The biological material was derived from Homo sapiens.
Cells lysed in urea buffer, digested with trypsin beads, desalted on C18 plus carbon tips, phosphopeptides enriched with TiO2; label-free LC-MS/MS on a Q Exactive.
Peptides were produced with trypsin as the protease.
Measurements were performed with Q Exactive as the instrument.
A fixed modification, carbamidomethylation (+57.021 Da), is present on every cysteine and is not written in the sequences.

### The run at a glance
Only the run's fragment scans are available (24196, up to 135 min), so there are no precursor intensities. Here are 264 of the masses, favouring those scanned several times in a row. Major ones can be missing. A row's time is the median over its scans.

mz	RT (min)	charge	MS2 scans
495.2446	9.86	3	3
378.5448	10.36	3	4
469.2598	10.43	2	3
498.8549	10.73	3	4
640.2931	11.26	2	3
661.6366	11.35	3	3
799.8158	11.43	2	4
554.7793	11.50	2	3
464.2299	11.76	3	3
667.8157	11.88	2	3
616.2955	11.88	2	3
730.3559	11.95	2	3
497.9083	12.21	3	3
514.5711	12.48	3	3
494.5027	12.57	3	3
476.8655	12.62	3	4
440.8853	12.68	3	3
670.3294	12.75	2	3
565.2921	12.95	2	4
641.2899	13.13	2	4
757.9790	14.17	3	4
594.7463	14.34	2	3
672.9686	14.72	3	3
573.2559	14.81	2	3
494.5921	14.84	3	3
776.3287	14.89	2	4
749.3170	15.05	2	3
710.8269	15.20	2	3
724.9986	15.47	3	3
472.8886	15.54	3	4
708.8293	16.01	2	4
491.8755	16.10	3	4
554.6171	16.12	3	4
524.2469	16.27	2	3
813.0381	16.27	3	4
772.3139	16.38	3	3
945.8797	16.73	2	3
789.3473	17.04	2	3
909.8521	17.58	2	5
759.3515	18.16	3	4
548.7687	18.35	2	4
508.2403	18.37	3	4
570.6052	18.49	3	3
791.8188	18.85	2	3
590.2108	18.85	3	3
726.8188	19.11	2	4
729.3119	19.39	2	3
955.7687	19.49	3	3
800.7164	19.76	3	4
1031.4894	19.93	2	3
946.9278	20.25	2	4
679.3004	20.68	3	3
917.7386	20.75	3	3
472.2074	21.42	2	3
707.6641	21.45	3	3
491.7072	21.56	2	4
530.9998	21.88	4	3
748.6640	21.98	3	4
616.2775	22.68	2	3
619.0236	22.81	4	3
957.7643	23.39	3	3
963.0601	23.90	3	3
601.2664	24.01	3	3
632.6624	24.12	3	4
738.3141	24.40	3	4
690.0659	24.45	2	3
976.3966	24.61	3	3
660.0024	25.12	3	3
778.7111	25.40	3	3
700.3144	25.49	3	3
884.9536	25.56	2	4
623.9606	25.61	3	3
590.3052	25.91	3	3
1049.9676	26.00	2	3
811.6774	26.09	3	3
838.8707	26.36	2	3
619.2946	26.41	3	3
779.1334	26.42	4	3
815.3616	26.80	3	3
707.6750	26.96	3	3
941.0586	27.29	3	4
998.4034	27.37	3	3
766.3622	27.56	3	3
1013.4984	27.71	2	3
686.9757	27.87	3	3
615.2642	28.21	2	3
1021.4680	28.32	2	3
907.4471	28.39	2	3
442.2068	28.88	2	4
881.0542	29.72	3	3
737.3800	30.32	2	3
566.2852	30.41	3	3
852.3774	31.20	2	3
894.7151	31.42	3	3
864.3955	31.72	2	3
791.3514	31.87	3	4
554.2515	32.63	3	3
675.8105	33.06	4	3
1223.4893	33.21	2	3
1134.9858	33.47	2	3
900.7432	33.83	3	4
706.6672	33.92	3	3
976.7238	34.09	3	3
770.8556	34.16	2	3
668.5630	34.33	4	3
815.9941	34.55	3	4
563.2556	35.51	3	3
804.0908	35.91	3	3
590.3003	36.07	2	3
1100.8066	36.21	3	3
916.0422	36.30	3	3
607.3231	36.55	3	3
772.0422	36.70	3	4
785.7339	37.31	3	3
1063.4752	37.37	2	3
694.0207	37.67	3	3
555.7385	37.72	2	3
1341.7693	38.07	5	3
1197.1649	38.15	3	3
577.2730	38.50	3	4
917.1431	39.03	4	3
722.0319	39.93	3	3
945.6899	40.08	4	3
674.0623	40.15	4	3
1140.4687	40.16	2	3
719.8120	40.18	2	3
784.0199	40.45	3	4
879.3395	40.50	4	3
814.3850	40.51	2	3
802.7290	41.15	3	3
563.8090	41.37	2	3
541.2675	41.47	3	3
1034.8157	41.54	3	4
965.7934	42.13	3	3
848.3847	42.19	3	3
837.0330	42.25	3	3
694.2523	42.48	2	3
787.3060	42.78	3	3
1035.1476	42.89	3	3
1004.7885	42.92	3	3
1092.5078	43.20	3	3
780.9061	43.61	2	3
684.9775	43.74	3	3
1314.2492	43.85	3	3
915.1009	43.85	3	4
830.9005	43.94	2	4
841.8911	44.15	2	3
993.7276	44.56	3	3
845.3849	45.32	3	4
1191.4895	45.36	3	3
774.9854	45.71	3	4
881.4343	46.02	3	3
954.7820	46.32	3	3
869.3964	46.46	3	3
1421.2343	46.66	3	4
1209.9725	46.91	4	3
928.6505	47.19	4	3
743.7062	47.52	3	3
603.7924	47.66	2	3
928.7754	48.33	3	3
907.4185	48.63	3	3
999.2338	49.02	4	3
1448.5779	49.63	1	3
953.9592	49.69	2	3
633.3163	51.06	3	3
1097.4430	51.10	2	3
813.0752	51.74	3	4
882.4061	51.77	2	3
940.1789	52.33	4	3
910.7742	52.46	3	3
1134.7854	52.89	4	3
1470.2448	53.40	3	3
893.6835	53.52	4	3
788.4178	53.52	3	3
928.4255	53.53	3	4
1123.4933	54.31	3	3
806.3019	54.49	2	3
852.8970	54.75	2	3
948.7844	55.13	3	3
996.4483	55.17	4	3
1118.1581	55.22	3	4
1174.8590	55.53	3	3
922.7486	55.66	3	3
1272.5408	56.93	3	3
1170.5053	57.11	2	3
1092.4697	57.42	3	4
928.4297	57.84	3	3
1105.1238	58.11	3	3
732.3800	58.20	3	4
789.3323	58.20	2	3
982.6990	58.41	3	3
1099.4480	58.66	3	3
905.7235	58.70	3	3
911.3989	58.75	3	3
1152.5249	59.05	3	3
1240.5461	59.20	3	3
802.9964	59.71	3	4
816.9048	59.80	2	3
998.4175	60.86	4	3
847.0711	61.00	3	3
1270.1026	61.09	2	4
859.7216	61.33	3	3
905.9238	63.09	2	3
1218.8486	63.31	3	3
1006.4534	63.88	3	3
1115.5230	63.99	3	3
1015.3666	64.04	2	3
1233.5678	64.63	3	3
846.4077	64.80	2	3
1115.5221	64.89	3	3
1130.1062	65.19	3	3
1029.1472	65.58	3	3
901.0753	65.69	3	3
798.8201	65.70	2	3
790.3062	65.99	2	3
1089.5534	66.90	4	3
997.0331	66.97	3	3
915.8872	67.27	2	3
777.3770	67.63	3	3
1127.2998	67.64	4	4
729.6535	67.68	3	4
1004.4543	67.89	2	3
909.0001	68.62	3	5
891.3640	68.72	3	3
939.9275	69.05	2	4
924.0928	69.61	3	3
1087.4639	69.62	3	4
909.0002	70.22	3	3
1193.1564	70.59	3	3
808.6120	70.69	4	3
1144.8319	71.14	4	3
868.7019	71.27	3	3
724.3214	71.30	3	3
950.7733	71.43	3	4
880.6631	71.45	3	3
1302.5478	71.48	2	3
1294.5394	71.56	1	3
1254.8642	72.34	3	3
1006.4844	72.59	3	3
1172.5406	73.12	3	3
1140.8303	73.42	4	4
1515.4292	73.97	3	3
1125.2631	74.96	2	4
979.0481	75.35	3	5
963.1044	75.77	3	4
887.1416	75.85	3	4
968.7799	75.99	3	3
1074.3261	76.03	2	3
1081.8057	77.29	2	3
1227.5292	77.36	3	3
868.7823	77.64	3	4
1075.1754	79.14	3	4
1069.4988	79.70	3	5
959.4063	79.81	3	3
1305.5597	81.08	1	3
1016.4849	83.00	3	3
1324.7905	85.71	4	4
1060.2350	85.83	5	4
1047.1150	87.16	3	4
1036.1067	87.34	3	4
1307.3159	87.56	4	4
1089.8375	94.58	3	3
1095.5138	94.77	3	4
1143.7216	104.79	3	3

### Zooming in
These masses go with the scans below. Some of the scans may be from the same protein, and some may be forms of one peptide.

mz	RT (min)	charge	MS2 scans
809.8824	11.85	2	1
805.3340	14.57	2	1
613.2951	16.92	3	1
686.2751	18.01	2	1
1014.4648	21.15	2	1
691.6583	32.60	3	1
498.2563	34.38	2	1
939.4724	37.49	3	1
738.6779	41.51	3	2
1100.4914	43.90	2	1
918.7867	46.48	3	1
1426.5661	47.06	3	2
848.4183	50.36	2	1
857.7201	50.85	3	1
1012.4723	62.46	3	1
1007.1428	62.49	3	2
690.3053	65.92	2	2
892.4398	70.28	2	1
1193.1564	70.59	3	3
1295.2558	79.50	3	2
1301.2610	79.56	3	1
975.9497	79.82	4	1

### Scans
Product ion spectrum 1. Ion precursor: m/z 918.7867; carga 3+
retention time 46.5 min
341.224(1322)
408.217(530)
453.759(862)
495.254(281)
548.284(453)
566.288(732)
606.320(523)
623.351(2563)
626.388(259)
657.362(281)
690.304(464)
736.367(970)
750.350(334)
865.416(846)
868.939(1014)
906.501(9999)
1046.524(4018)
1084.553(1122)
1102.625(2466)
ID: YDIPATAATATS[+79.9663]PTPNPVPSVPANPPK
How sure: 25%
Alternative assignments: YDIPATAATATSPT[+79.9663]PNPVPSVPANPPK (confidence 20%)
Assignments, assuming the first: {"341.224": "y3", "453.759": "y9²⁺", "606.320": "y6-NH3", "623.351": "y6", "657.362": "y13²⁺", "906.501": "y9", "1084.553": "y23-H3PO4²⁺", "1102.625": "y11"}

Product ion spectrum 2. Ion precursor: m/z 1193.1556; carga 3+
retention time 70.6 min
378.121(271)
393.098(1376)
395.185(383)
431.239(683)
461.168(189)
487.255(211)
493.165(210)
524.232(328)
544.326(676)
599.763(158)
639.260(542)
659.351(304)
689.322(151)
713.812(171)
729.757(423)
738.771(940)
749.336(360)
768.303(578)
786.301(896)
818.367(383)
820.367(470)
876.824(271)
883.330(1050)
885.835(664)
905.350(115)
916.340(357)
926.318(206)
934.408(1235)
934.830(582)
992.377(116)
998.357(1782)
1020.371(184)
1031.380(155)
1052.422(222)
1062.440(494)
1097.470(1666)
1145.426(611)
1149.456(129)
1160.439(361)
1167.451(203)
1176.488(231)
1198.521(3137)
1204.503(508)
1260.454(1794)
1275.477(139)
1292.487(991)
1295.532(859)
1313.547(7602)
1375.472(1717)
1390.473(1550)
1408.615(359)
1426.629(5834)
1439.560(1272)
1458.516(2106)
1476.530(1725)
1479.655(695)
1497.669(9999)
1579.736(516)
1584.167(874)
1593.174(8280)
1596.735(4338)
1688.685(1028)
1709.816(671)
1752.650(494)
ID: SPQPPAEEDEDDFDDT[+79.9663]LVAIDTYN[+0.9840]CDLHFK
How sure: 90%
Alternative assignments: none in contention
Assignments: {"431.239": "y3", "524.232": "internal-PPAEE", "544.326": "y4", "599.763": "y9²⁺", "639.260": "internal-PPAEED", "659.351": "y5", "689.322": "b7-H2O", "713.812": "y11²⁺", "749.336": "y12²⁺", "818.367": "b8-H2O", "934.408": "y7", "1062.440": "b10-H2O", "1097.470": "y8", "1198.521": "y9", "1292.487": "b12-H2O", "1295.532": "y10-H2O", "1313.547": "y10", "1408.615": "y11-H2O", "1426.629": "y11", "1439.560": "b13-H2O", "1479.655": "y12-H2O", "1497.669": "y12", "1584.167": "y27-H3PO4²⁺", "1596.735": "y13", "1688.685": "y28-NH3²⁺", "1709.816": "y14"}

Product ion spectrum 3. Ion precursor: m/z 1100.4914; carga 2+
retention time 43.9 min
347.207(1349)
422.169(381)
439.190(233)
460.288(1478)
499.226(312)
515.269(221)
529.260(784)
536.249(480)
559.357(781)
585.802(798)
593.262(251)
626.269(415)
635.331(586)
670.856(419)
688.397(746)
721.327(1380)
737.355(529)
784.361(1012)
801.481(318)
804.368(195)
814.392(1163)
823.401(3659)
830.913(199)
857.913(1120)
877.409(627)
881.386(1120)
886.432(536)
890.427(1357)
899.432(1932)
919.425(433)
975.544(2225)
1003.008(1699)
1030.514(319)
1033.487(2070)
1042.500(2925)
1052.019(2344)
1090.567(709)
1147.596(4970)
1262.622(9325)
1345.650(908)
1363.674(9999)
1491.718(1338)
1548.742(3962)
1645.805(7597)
ID: S[+79.9663]QATSPGQTN[+0.9840]GDSSLEVLATR
How sure: 90%
Alternative assignments: none in contention
Assignments: {"347.207": "y3", "460.288": "y4", "559.357": "y5", "688.397": "y6", "737.355": "y14-H2O²⁺", "801.481": "y7", "814.392": "y16-H2O²⁺", "823.401": "y16²⁺", "857.913": "y17-H2O²⁺", "975.544": "y9", "1090.567": "y10", "1147.596": "y11", "1262.622": "y12", "1345.650": "y13-H2O", "1363.674": "y13", "1491.718": "y14", "1548.742": "y15", "1645.805": "y16"}

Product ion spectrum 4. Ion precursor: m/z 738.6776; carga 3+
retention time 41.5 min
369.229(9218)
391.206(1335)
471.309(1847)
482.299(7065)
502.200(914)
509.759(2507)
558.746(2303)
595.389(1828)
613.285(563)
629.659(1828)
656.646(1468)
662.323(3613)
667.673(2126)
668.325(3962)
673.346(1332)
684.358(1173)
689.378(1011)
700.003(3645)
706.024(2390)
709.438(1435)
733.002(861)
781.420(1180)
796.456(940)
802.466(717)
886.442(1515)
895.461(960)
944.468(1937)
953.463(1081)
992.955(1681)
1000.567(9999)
ID: LPNNS[+79.9663]SRPST[+79.9663]PTINVLESK
How sure: 15%
Alternative assignments: LPNNSS[+79.9663]RPST[+79.9663]PTINVLESK (confidence 15%); LPNNSSRPS[+79.9663]T[+79.9663]PTINVLESK (confidence 10%); LPNNS[+79.9663]SRPS[+79.9663]TPTINVLESK (confidence 5%)
Assignments, assuming the first: {"558.746": "b10-H3PO4²⁺", "689.378": "y6", "706.024": "p-H3PO4³⁺", "733.002": "p-NH3³⁺", "802.466": "y7", "953.463": "y17-H3PO4²⁺", "1000.567": "y9"}

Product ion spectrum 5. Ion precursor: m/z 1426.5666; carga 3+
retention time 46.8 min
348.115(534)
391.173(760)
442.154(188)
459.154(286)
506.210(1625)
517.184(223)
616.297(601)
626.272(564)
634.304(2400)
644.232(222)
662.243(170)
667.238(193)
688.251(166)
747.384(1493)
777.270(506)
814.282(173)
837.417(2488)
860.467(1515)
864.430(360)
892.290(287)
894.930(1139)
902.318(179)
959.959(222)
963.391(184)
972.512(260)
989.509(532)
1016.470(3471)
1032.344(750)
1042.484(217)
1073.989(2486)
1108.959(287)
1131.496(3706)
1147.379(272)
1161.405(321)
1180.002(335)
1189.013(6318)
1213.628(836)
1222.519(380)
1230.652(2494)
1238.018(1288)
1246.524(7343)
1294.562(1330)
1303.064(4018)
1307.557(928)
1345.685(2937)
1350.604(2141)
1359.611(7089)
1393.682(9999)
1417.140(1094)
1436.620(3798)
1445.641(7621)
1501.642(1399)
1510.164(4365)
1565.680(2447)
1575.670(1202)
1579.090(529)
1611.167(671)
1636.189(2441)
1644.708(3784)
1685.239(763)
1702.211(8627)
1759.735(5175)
ID: MESEGGADDS[+79.9663]AEEGDLLDDDDNEDRGDDQLELIKDDEK
How sure: 99%
Alternative assignments: none in contention
Assignments: {"459.154": "b4-H2O", "506.210": "y4", "616.297": "y5-H2O", "634.304": "y5", "644.232": "b7-H2O", "662.243": "b7", "747.384": "y6", "777.270": "b8", "837.417": "y14²⁺", "860.467": "y7", "892.290": "b9", "894.930": "y15²⁺", "989.509": "y8", "1016.470": "y17²⁺", "1032.344": "b11-H3PO4", "1073.989": "y18²⁺", "1131.496": "y19²⁺", "1161.405": "b12-H3PO4", "1180.002": "y20-H2O²⁺", "1189.013": "y20²⁺", "1213.628": "y10-NH3", "1230.652": "y10", "1238.018": "y21-NH3²⁺", "1246.524": "y21²⁺", "1294.562": "y22-NH3²⁺", "1303.064": "y22²⁺", "1345.685": "y11", "1350.604": "y23-H2O²⁺", "1359.611": "y23²⁺", "1417.140": "y24²⁺", "1436.620": "y25-H2O²⁺", "1445.641": "y25²⁺", "1501.642": "y26-NH3²⁺", "1510.164": "y26²⁺", "1565.680": "y27-H2O²⁺", "1644.708": "y29-H3PO4²⁺", "1702.211": "y30-H3PO4²⁺", "1759.735": "y31-H3PO4²⁺"}

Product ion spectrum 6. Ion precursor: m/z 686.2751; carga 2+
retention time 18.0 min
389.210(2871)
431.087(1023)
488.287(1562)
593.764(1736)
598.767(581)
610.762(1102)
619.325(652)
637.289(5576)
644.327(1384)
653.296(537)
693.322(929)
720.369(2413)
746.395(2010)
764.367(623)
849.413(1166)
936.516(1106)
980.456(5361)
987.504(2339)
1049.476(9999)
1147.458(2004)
ID: SHS[+79.9663]METMVGGQK
How sure: 98%
Alternative assignments: none in contention
Assignments: {"389.210": "y4", "488.287": "y5", "593.764": "y11-H3PO4²⁺", "619.325": "y6", "637.289": "p-H3PO4²⁺", "720.369": "y7", "849.413": "y8", "980.456": "y9", "1049.476": "y10-H3PO4", "1147.458": "y10"}

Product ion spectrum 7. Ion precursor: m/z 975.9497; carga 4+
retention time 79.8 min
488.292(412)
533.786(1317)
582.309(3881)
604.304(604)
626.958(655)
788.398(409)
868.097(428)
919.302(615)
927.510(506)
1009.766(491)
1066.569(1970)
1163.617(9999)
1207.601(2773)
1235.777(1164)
ID: SVNEDDNPPS[+79.9663]PIGGDM[+15.9949]MDSLISQLQPPPQQQPFPK via the M+1 peak
How sure: 30%
Alternative assignments: SVNEDDNPPSPIGGDM[+15.9949]MDSLIS[+79.9663]QLQPPPQQQPFPK via the M+1 peak (confidence 10%); SVNEDDNPPSPIGGDM[+15.9949]MDS[+79.9663]LISQLQPPPQQQPFPK via the M+1 peak (confidence 5%)
Assignments, assuming the first: {"488.292": "y4", "533.786": "y9²⁺", "582.309": "y10²⁺", "1066.569": "y9", "1163.617": "y10"}

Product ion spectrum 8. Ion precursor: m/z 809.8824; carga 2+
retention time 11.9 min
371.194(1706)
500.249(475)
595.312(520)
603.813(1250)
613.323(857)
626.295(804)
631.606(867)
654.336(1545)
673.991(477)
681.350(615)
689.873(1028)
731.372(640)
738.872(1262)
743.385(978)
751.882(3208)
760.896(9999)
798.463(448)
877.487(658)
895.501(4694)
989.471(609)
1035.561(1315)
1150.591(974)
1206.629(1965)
ID: AAATGNAS[+79.9663]PGKLEHSK
How sure: 90%
Alternative assignments: none in contention
Assignments: {"500.249": "y4", "595.312": "y5-H2O", "603.813": "y12-H3PO4²⁺", "613.323": "y5", "626.295": "b8-H3PO4", "654.336": "y13-H3PO4²⁺", "760.896": "p-H3PO4²⁺", "877.487": "y8-H2O", "895.501": "y8", "1035.561": "y10-H3PO4", "1150.591": "b13-H3PO4", "1206.629": "y12-H3PO4"}

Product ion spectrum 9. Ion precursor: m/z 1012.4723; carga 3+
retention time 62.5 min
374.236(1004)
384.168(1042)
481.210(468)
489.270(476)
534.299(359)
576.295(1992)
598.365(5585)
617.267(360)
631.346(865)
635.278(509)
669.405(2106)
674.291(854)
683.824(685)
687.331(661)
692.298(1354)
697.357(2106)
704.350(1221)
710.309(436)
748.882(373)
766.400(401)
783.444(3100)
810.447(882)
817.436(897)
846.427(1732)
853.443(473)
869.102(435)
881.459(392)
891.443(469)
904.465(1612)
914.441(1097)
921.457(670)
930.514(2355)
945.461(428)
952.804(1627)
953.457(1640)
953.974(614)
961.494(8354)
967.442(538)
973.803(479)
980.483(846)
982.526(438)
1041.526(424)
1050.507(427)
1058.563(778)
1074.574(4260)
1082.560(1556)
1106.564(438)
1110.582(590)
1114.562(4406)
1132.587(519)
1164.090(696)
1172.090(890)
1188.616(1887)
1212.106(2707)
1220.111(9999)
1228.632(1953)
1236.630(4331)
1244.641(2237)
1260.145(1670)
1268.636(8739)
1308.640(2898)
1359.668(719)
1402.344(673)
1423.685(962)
ID: TGSSS[+79.9663]PPGGPPKPGSQLDSM[+15.9949]LGSLQSDLNK
How sure: 45%
Alternative assignments: TGS[+79.9663]SSPPGGPPKPGSQLDSM[+15.9949]LGSLQSDLNK (confidence 15%); TGSS[+79.9663]SPPGGPPKPGSQLDSM[+15.9949]LGSLQSDLNK (confidence 15%); T[+79.9663]GSSSPPGGPPKPGSQLDSM[+15.9949]LGSLQSDLNK (confidence 15%)
Assignments, assuming the first: {"374.236": "y3", "489.270": "y4", "534.299": "internal-PGGPPK", "576.295": "y5", "687.331": "y6-NH3", "704.350": "y6", "710.309": "b9-H3PO4", "817.436": "y7", "904.465": "y8", "921.457": "y18-CH4SO²⁺", "953.457": "y18²⁺", "961.494": "y9", "1074.574": "y10", "1082.560": "y21-CH4SO²⁺", "1114.562": "y21²⁺", "1220.111": "y24²⁺", "1236.630": "y25-CH4SO²⁺", "1244.641": "y12-CH4SO", "1260.145": "y25-NH3²⁺", "1268.636": "y25²⁺", "1308.640": "y12", "1359.668": "y13-CH4SO", "1423.685": "y13"}

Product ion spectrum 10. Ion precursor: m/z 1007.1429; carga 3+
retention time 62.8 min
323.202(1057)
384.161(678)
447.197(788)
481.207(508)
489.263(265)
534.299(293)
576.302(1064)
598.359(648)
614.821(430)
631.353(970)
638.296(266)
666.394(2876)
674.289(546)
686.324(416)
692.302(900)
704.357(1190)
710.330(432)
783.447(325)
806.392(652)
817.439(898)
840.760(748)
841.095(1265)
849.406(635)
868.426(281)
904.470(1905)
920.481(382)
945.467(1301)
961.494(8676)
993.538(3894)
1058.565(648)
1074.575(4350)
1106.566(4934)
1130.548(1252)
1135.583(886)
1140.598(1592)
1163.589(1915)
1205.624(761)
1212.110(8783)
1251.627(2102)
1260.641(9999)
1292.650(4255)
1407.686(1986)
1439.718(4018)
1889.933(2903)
ID: TGSSS[+79.9663]PPGGPPKPGSQLDSMLGSLQSDLNK
How sure: 50%
Alternative assignments: TGS[+79.9663]SSPPGGPPKPGSQLDSMLGSLQSDLNK (confidence 20%); T[+79.9663]GSSSPPGGPPKPGSQLDSMLGSLQSDLNK (confidence 15%); TGSS[+79.9663]SPPGGPPKPGSQLDSMLGSLQSDLNK (confidence 15%)
Assignments, assuming the first: {"489.263": "y4", "576.302": "y5", "704.357": "y6", "817.439": "y7", "868.426": "y16²⁺", "904.470": "y8", "945.467": "y18²⁺", "961.494": "y9", "1074.575": "y10", "1106.566": "y21²⁺", "1163.589": "y23²⁺", "1205.624": "y11", "1212.110": "y24²⁺", "1251.627": "y25-H2O²⁺", "1260.641": "y25²⁺", "1292.650": "y12", "1407.686": "y13", "1889.933": "y18"}

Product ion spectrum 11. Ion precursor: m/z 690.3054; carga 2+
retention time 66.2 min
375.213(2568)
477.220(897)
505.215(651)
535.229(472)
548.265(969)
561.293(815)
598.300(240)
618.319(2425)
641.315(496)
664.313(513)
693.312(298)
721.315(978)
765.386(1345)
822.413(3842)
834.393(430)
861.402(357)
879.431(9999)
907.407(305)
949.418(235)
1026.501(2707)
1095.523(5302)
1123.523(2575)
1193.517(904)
ID: SVS[+79.9663]FGGFGWIDK
How sure: 98%
Alternative assignments: none in contention
Assignments: {"548.265": "y10-H3PO4²⁺", "561.293": "y4", "618.319": "y5", "641.315": "p-H3PO4²⁺", "664.313": "b7-H3PO4", "721.315": "b8-H3PO4", "765.386": "y6", "822.413": "y7", "879.431": "y8", "907.407": "b9-H3PO4", "1026.501": "y9", "1095.523": "y10-H3PO4", "1193.517": "y10"}

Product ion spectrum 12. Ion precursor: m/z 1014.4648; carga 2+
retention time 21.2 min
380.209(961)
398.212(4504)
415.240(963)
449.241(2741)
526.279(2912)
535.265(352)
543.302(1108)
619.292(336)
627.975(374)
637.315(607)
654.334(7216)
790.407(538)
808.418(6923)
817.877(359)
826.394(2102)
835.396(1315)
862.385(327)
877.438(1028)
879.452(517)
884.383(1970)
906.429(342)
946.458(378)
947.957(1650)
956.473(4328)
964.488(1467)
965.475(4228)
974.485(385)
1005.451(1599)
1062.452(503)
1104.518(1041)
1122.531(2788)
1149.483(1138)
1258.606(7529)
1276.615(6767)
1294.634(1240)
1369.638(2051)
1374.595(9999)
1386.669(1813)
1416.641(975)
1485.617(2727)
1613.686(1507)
ID: FIHQQPQSSS[+79.9663]PVYGSSAK
How sure: 85%
Alternative assignments: FIHQQPQSS[+79.9663]SPVYGSSAK (confidence 10%)
Assignments, assuming the first: {"380.209": "b3-H2O", "398.212": "b3", "449.241": "y5", "526.279": "b4", "637.315": "b5-NH3", "654.334": "b5", "790.407": "y8-H2O", "808.418": "y8", "835.396": "y16-H3PO4²⁺", "862.385": "b15²⁺", "877.438": "y9-H3PO4", "879.452": "b7", "884.383": "y16²⁺", "964.488": "y10-H3PO4", "965.475": "p-H3PO4²⁺", "1005.451": "p-H2O²⁺", "1062.452": "y10", "1122.531": "b10-H3PO4", "1149.483": "y11", "1276.615": "y13-H3PO4", "1374.595": "y13", "1416.641": "b12", "1485.617": "y14-NH3", "1613.686": "y15-NH3"}

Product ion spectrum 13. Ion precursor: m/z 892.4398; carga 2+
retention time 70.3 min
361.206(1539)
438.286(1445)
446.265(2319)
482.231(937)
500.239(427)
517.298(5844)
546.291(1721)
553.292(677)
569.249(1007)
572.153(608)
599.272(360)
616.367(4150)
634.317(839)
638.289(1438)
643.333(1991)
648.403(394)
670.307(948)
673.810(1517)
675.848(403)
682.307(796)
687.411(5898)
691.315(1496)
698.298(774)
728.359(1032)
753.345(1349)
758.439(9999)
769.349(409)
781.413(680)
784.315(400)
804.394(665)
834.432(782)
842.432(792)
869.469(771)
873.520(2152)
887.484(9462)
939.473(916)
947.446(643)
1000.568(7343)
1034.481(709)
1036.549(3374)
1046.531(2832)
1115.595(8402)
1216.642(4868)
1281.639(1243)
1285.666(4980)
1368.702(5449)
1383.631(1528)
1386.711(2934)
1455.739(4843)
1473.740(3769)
ID: VLSTS[+79.9663]TDLEAAVADALK
How sure: 95%
Alternative assignments: none in contention
Assignments: {"446.265": "y4", "517.298": "y5", "616.367": "y6", "643.333": "y13-H3PO4²⁺", "758.439": "y8", "784.315": "b7", "869.469": "y9-H2O", "887.484": "y9", "1000.568": "y10", "1115.595": "y11", "1216.642": "y12", "1285.666": "y13-H3PO4", "1383.631": "y13", "1386.711": "y14-H3PO4", "1473.740": "y15-H3PO4"}

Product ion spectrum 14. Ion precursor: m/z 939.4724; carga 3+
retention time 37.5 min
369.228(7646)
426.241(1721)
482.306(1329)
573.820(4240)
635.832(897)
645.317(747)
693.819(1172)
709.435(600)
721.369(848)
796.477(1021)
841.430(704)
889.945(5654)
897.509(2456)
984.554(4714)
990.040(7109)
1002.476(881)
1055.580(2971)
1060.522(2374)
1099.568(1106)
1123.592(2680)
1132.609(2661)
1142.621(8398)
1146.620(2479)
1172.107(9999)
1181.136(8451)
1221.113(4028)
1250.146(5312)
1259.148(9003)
ID: TVSS[+79.9663]PPTSPRPGSAATVSASTSNIIPPR via the M+1 peak
How sure: 60%
Alternative assignments: TVSSPPTS[+79.9663]PRPGSAATVSASTSNIIPPR via the M+1 peak (confidence 15%); TVS[+79.9663]SPPTSPRPGSAATVSASTSNIIPPR via the M+1 peak (confidence 10%)
Assignments, assuming the first: {"369.228": "y3", "482.306": "y4", "709.435": "y6", "796.477": "y7", "897.509": "y8", "984.554": "y9", "990.040": "y20²⁺", "1055.580": "y10", "1123.592": "y23-H2O²⁺", "1132.609": "y23²⁺", "1142.621": "y11", "1172.107": "y24-H2O²⁺", "1181.136": "y24²⁺", "1259.148": "y26-H3PO4²⁺"}

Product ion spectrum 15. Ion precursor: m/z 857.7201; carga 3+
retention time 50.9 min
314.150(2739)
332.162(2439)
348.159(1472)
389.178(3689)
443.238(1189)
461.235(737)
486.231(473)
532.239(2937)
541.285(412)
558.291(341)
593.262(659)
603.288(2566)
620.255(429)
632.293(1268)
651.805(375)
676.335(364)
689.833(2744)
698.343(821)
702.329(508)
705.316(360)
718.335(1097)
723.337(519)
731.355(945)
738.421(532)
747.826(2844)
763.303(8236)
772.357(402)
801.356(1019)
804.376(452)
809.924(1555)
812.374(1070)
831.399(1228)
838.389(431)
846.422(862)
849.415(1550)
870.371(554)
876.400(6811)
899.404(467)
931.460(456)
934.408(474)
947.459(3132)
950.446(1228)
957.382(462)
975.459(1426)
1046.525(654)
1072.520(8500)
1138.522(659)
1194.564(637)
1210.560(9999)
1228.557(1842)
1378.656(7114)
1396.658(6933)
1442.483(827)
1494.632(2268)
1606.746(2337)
ID: VM[+15.9949]TIPYQPMPASS[+79.9663]PVICAGGQDR
How sure: 90%
Alternative assignments: none in contention
Assignments: {"348.159": "b3", "389.178": "internal-PYQ", "443.238": "b4-H2O", "461.235": "b4", "486.231": "internal-PYQP", "532.239": "y5", "558.291": "b5", "603.288": "y6", "620.255": "y11²⁺", "747.826": "y14²⁺", "763.303": "y7", "831.399": "b7-H2O", "849.415": "b7", "876.400": "y8", "975.459": "y9", "1072.520": "y10", "1228.557": "b11-NH3", "1396.658": "y14-H3PO4", "1494.632": "y14"}

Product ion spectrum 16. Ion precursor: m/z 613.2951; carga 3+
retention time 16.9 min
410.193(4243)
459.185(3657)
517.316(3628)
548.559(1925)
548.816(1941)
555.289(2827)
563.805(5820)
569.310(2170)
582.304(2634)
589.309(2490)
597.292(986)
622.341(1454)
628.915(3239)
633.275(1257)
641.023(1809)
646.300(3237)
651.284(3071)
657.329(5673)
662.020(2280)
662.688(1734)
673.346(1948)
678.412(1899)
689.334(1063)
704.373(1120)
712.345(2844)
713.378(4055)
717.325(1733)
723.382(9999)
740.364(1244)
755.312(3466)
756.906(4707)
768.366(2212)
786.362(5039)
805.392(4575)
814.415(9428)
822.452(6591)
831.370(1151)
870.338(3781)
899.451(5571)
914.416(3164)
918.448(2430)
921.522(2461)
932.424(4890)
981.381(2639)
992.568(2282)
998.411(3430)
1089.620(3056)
ID: KSDNHS[+79.9663]PAVVTTTVSSK
How sure: 60%
Alternative assignments: KS[+79.9663]DNHSPAVVTTTVSSK (confidence 30%)
Assignments, assuming the first: {"410.193": "b8-H3PO4²⁺", "459.185": "b8²⁺", "622.341": "y6", "651.284": "b6-H3PO4", "723.382": "y7", "822.452": "y8", "918.448": "b9-H3PO4", "921.522": "y9", "992.568": "y10", "998.411": "b9-H2O", "1089.620": "y11"}

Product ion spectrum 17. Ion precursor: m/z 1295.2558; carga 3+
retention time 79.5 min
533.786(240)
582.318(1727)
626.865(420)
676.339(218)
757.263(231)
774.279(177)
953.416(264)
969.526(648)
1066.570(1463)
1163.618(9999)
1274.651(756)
ID: SVNEDDNPPS[+79.9663]PIGGDMMDSLISQLQPPPQQQPFPK
How sure: 35%
Alternative assignments: SVNEDDNPPSPIGGDMMDSLIS[+79.9663]QLQPPPQQQPFPK (confidence 15%); SVNEDDNPPSPIGGDMMDS[+79.9663]LISQLQPPPQQQPFPK (confidence 10%)
Assignments, assuming the first: {"533.786": "y9²⁺", "582.318": "y10²⁺", "676.339": "internal-PPPQQQ", "757.263": "b7-NH3", "774.279": "b7", "969.526": "y8", "1066.570": "y9", "1163.618": "y10", "1274.651": "y11-NH3"}

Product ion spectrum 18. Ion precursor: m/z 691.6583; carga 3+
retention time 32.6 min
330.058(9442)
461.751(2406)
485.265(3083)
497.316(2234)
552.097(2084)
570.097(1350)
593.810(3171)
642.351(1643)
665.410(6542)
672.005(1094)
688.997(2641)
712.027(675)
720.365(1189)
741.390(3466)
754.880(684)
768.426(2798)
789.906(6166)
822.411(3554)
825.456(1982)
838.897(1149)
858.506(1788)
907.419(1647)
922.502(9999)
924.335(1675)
ID: ALSGTS[+79.9663]PDDVQPGPSVGPPSK
How sure: 65%
Alternative assignments: ALS[+79.9663]GTSPDDVQPGPSVGPPSK (confidence 15%); ALSGT[+79.9663]SPDDVQPGPSVGPPSK (confidence 10%)
Assignments, assuming the first: {"461.751": "y10²⁺", "485.265": "y5", "768.426": "y8", "825.456": "y9", "922.502": "y10", "924.335": "b9"}

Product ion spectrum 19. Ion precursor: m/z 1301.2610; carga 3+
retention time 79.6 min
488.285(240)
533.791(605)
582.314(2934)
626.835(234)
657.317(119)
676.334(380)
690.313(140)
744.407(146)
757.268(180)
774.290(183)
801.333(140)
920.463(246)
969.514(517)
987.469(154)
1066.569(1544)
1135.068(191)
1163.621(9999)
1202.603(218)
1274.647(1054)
ID: SVNEDDNPPS[+79.9663]PIGGDM[+15.9949]MDSLISQLQPPPQQQPFPK via the M+2 peak
How sure: 30%
Alternative assignments: SVNEDDNPPSPIGGDM[+15.9949]MDSLIS[+79.9663]QLQPPPQQQPFPK via the M+2 peak (confidence 15%); SVNEDDNPPSPIGGDMM[+15.9949]DS[+79.9663]LISQLQPPPQQQPFPK via the M+2 peak (confidence 10%); SVNEDDNPPSPIGGDM[+15.9949]MDS[+79.9663]LISQLQPPPQQQPFPK via the M+2 peak (confidence 10%)
Assignments, assuming the first: {"488.285": "y4", "533.791": "y9²⁺", "582.314": "y10²⁺", "744.407": "y6", "757.268": "b7-NH3", "774.290": "b7", "969.514": "y8", "1066.569": "y9", "1163.621": "y10", "1274.647": "y11-NH3"}

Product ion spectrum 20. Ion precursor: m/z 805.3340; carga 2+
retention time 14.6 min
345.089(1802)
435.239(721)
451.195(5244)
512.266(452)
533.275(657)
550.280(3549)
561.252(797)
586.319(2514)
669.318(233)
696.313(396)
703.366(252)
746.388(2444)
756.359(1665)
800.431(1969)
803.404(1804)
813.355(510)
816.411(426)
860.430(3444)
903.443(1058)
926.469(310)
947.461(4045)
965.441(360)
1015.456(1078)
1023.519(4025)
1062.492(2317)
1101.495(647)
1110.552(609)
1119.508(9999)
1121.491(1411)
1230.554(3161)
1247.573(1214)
ID: DSCQGDSGGPVVCSGK
How sure: 99%
Alternative assignments: none in contention
Assignments: {"345.089": "b3-H2O", "451.195": "y4", "746.388": "y7", "803.404": "y8", "860.430": "y9", "947.461": "y10", "1062.492": "y11", "1101.495": "y12-H2O", "1119.508": "y12", "1230.554": "y13-NH3", "1247.573": "y13"}

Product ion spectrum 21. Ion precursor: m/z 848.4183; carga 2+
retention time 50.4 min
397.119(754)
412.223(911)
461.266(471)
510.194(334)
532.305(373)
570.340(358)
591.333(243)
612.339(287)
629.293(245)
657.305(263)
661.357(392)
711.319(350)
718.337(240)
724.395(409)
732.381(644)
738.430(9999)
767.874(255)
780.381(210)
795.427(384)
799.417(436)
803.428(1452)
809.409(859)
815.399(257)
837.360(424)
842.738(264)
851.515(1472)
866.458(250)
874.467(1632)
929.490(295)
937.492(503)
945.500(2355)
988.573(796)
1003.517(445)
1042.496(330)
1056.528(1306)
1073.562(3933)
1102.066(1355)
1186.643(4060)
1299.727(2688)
ID: S[+79.9663]TQLLQAAAAEASLNK
How sure: 75%
Alternative assignments: ST[+79.9663]QLLQAAAAEASLNK (confidence 20%)
Assignments, assuming the first: {"397.119": "b3", "412.223": "b4-H3PO4", "461.266": "y4", "510.194": "b4", "532.305": "y5", "661.357": "y6", "724.395": "b7-H3PO4", "732.381": "y7", "795.427": "b8-H3PO4", "799.417": "p-H3PO4²⁺", "803.428": "y8", "866.458": "b9-H3PO4", "874.467": "y9", "937.492": "b10-H3PO4", "945.500": "y10", "1056.528": "y11-NH3", "1073.562": "y11", "1186.643": "y12", "1299.727": "y13"}

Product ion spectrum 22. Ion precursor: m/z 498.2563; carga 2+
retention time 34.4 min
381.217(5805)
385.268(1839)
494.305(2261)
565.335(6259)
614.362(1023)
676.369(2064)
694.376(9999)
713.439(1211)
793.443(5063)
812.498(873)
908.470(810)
ID: SDVEAIFSK
How sure: 99%
Alternative assignments: none in contention
Assignments: {"381.217": "y3", "494.305": "y4", "565.335": "y5", "676.369": "y6-H2O", "694.376": "y6", "793.443": "y7", "908.470": "y8"}

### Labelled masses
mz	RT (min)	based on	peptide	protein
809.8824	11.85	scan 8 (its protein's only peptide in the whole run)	AAATGNAS[+79.9663]PGKLEHSK	KDM1B (rests on one peptide)
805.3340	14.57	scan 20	DSCQGDSGGPVVCSGK	PRSS1 of Bos taurus, a contaminant
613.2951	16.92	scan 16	KSDNHS[+79.9663]PAVVTTTVSSK (site uncertain)	ANKRD17
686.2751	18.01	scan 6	SHS[+79.9663]METMVGGQK	RAP1GAP2
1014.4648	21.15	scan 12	FIHQQPQSSS[+79.9663]PVYGSSAK (site uncertain)	PXN
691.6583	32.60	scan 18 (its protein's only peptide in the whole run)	ALSGTS[+79.9663]PDDVQPGPSVGPPSK (site uncertain)	NOSIP (rests on one peptide)
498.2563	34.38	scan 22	SDVEAIFSK	HNRNPC (or a close relative)
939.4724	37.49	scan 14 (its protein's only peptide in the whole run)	TVSS[+79.9663]PPTSPRPGSAATVSASTSNIIPPR via the M+1 peak (site uncertain)	SRP72 (rests on one peptide)
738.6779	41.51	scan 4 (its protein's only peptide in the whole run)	LPNNS[+79.9663]SRPST[+79.9663]PTINVLESK (only a guess)	EZH2, if the peptide is right (rests on one peptide)
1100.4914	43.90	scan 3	S[+79.9663]QATSPGQTN[+0.9840]GDSSLEVLATR	PDLIM2
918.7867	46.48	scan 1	YDIPATAATATS[+79.9663]PTPNPVPSVPANPPK (only a guess)	HCFC1, if the peptide is right
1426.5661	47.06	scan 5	MESEGGADDS[+79.9663]AEEGDLLDDDDNEDRGDDQLELIKDDEK	HNRNPC
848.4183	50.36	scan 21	S[+79.9663]TQLLQAAAAEASLNK (site uncertain)	AAK1
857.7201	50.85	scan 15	VM[+15.9949]TIPYQPMPASS[+79.9663]PVICAGGQDR	PCBP1
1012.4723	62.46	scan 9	TGSSS[+79.9663]PPGGPPKPGSQLDSM[+15.9949]LGSLQSDLNK (site uncertain)	PXN
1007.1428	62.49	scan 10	TGSSS[+79.9663]PPGGPPKPGSQLDSMLGSLQSDLNK (site uncertain)	PXN
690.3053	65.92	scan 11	SVS[+79.9663]FGGFGWIDK	RAP1GAP2
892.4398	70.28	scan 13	VLSTS[+79.9663]TDLEAAVADALK	CLASP1
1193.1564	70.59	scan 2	SPQPPAEEDEDDFDDT[+79.9663]LVAIDTYN[+0.9840]CDLHFK	HNRNPUL1
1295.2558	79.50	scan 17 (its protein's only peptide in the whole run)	SVNEDDNPPS[+79.9663]PIGGDMMDSLISQLQPPPQQQPFPK (only a guess)	MED14, if the peptide is right (rests on one peptide)
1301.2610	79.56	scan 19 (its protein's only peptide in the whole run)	SVNEDDNPPS[+79.9663]PIGGDM[+15.9949]MDSLISQLQPPPQQQPFPK via the M+2 peak (only a guess)	MED14, if the peptide is right (rests on one peptide)
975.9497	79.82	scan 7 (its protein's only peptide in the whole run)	SVNEDDNPPS[+79.9663]PIGGDM[+15.9949]MDSLISQLQPPPQQQPFPK via the M+1 peak (only a guess)	MED14, if the peptide is right (rests on one peptide)

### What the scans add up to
- Scans 5 and 22: 2 peptides of Heterogeneous nuclear ribonucleoproteins C1/C2 (HNRNPC, P07910). These scans cover residues 31-39 and 251-288 of its 306 residues. 1 of the peptides could also come from a close relative.
- Scans 6 and 11: 2 peptides of Rap1 GTPase-activating protein 2 (RAP1GAP2, Q684P5). These scans cover residues 7-18 and 505-516 of its 730 residues.
- Scans 9, 10 and 12: 2 peptides of Paxillin (PXN, P49023). These scans cover residues 76-93 and 318-347 of its 591 residues.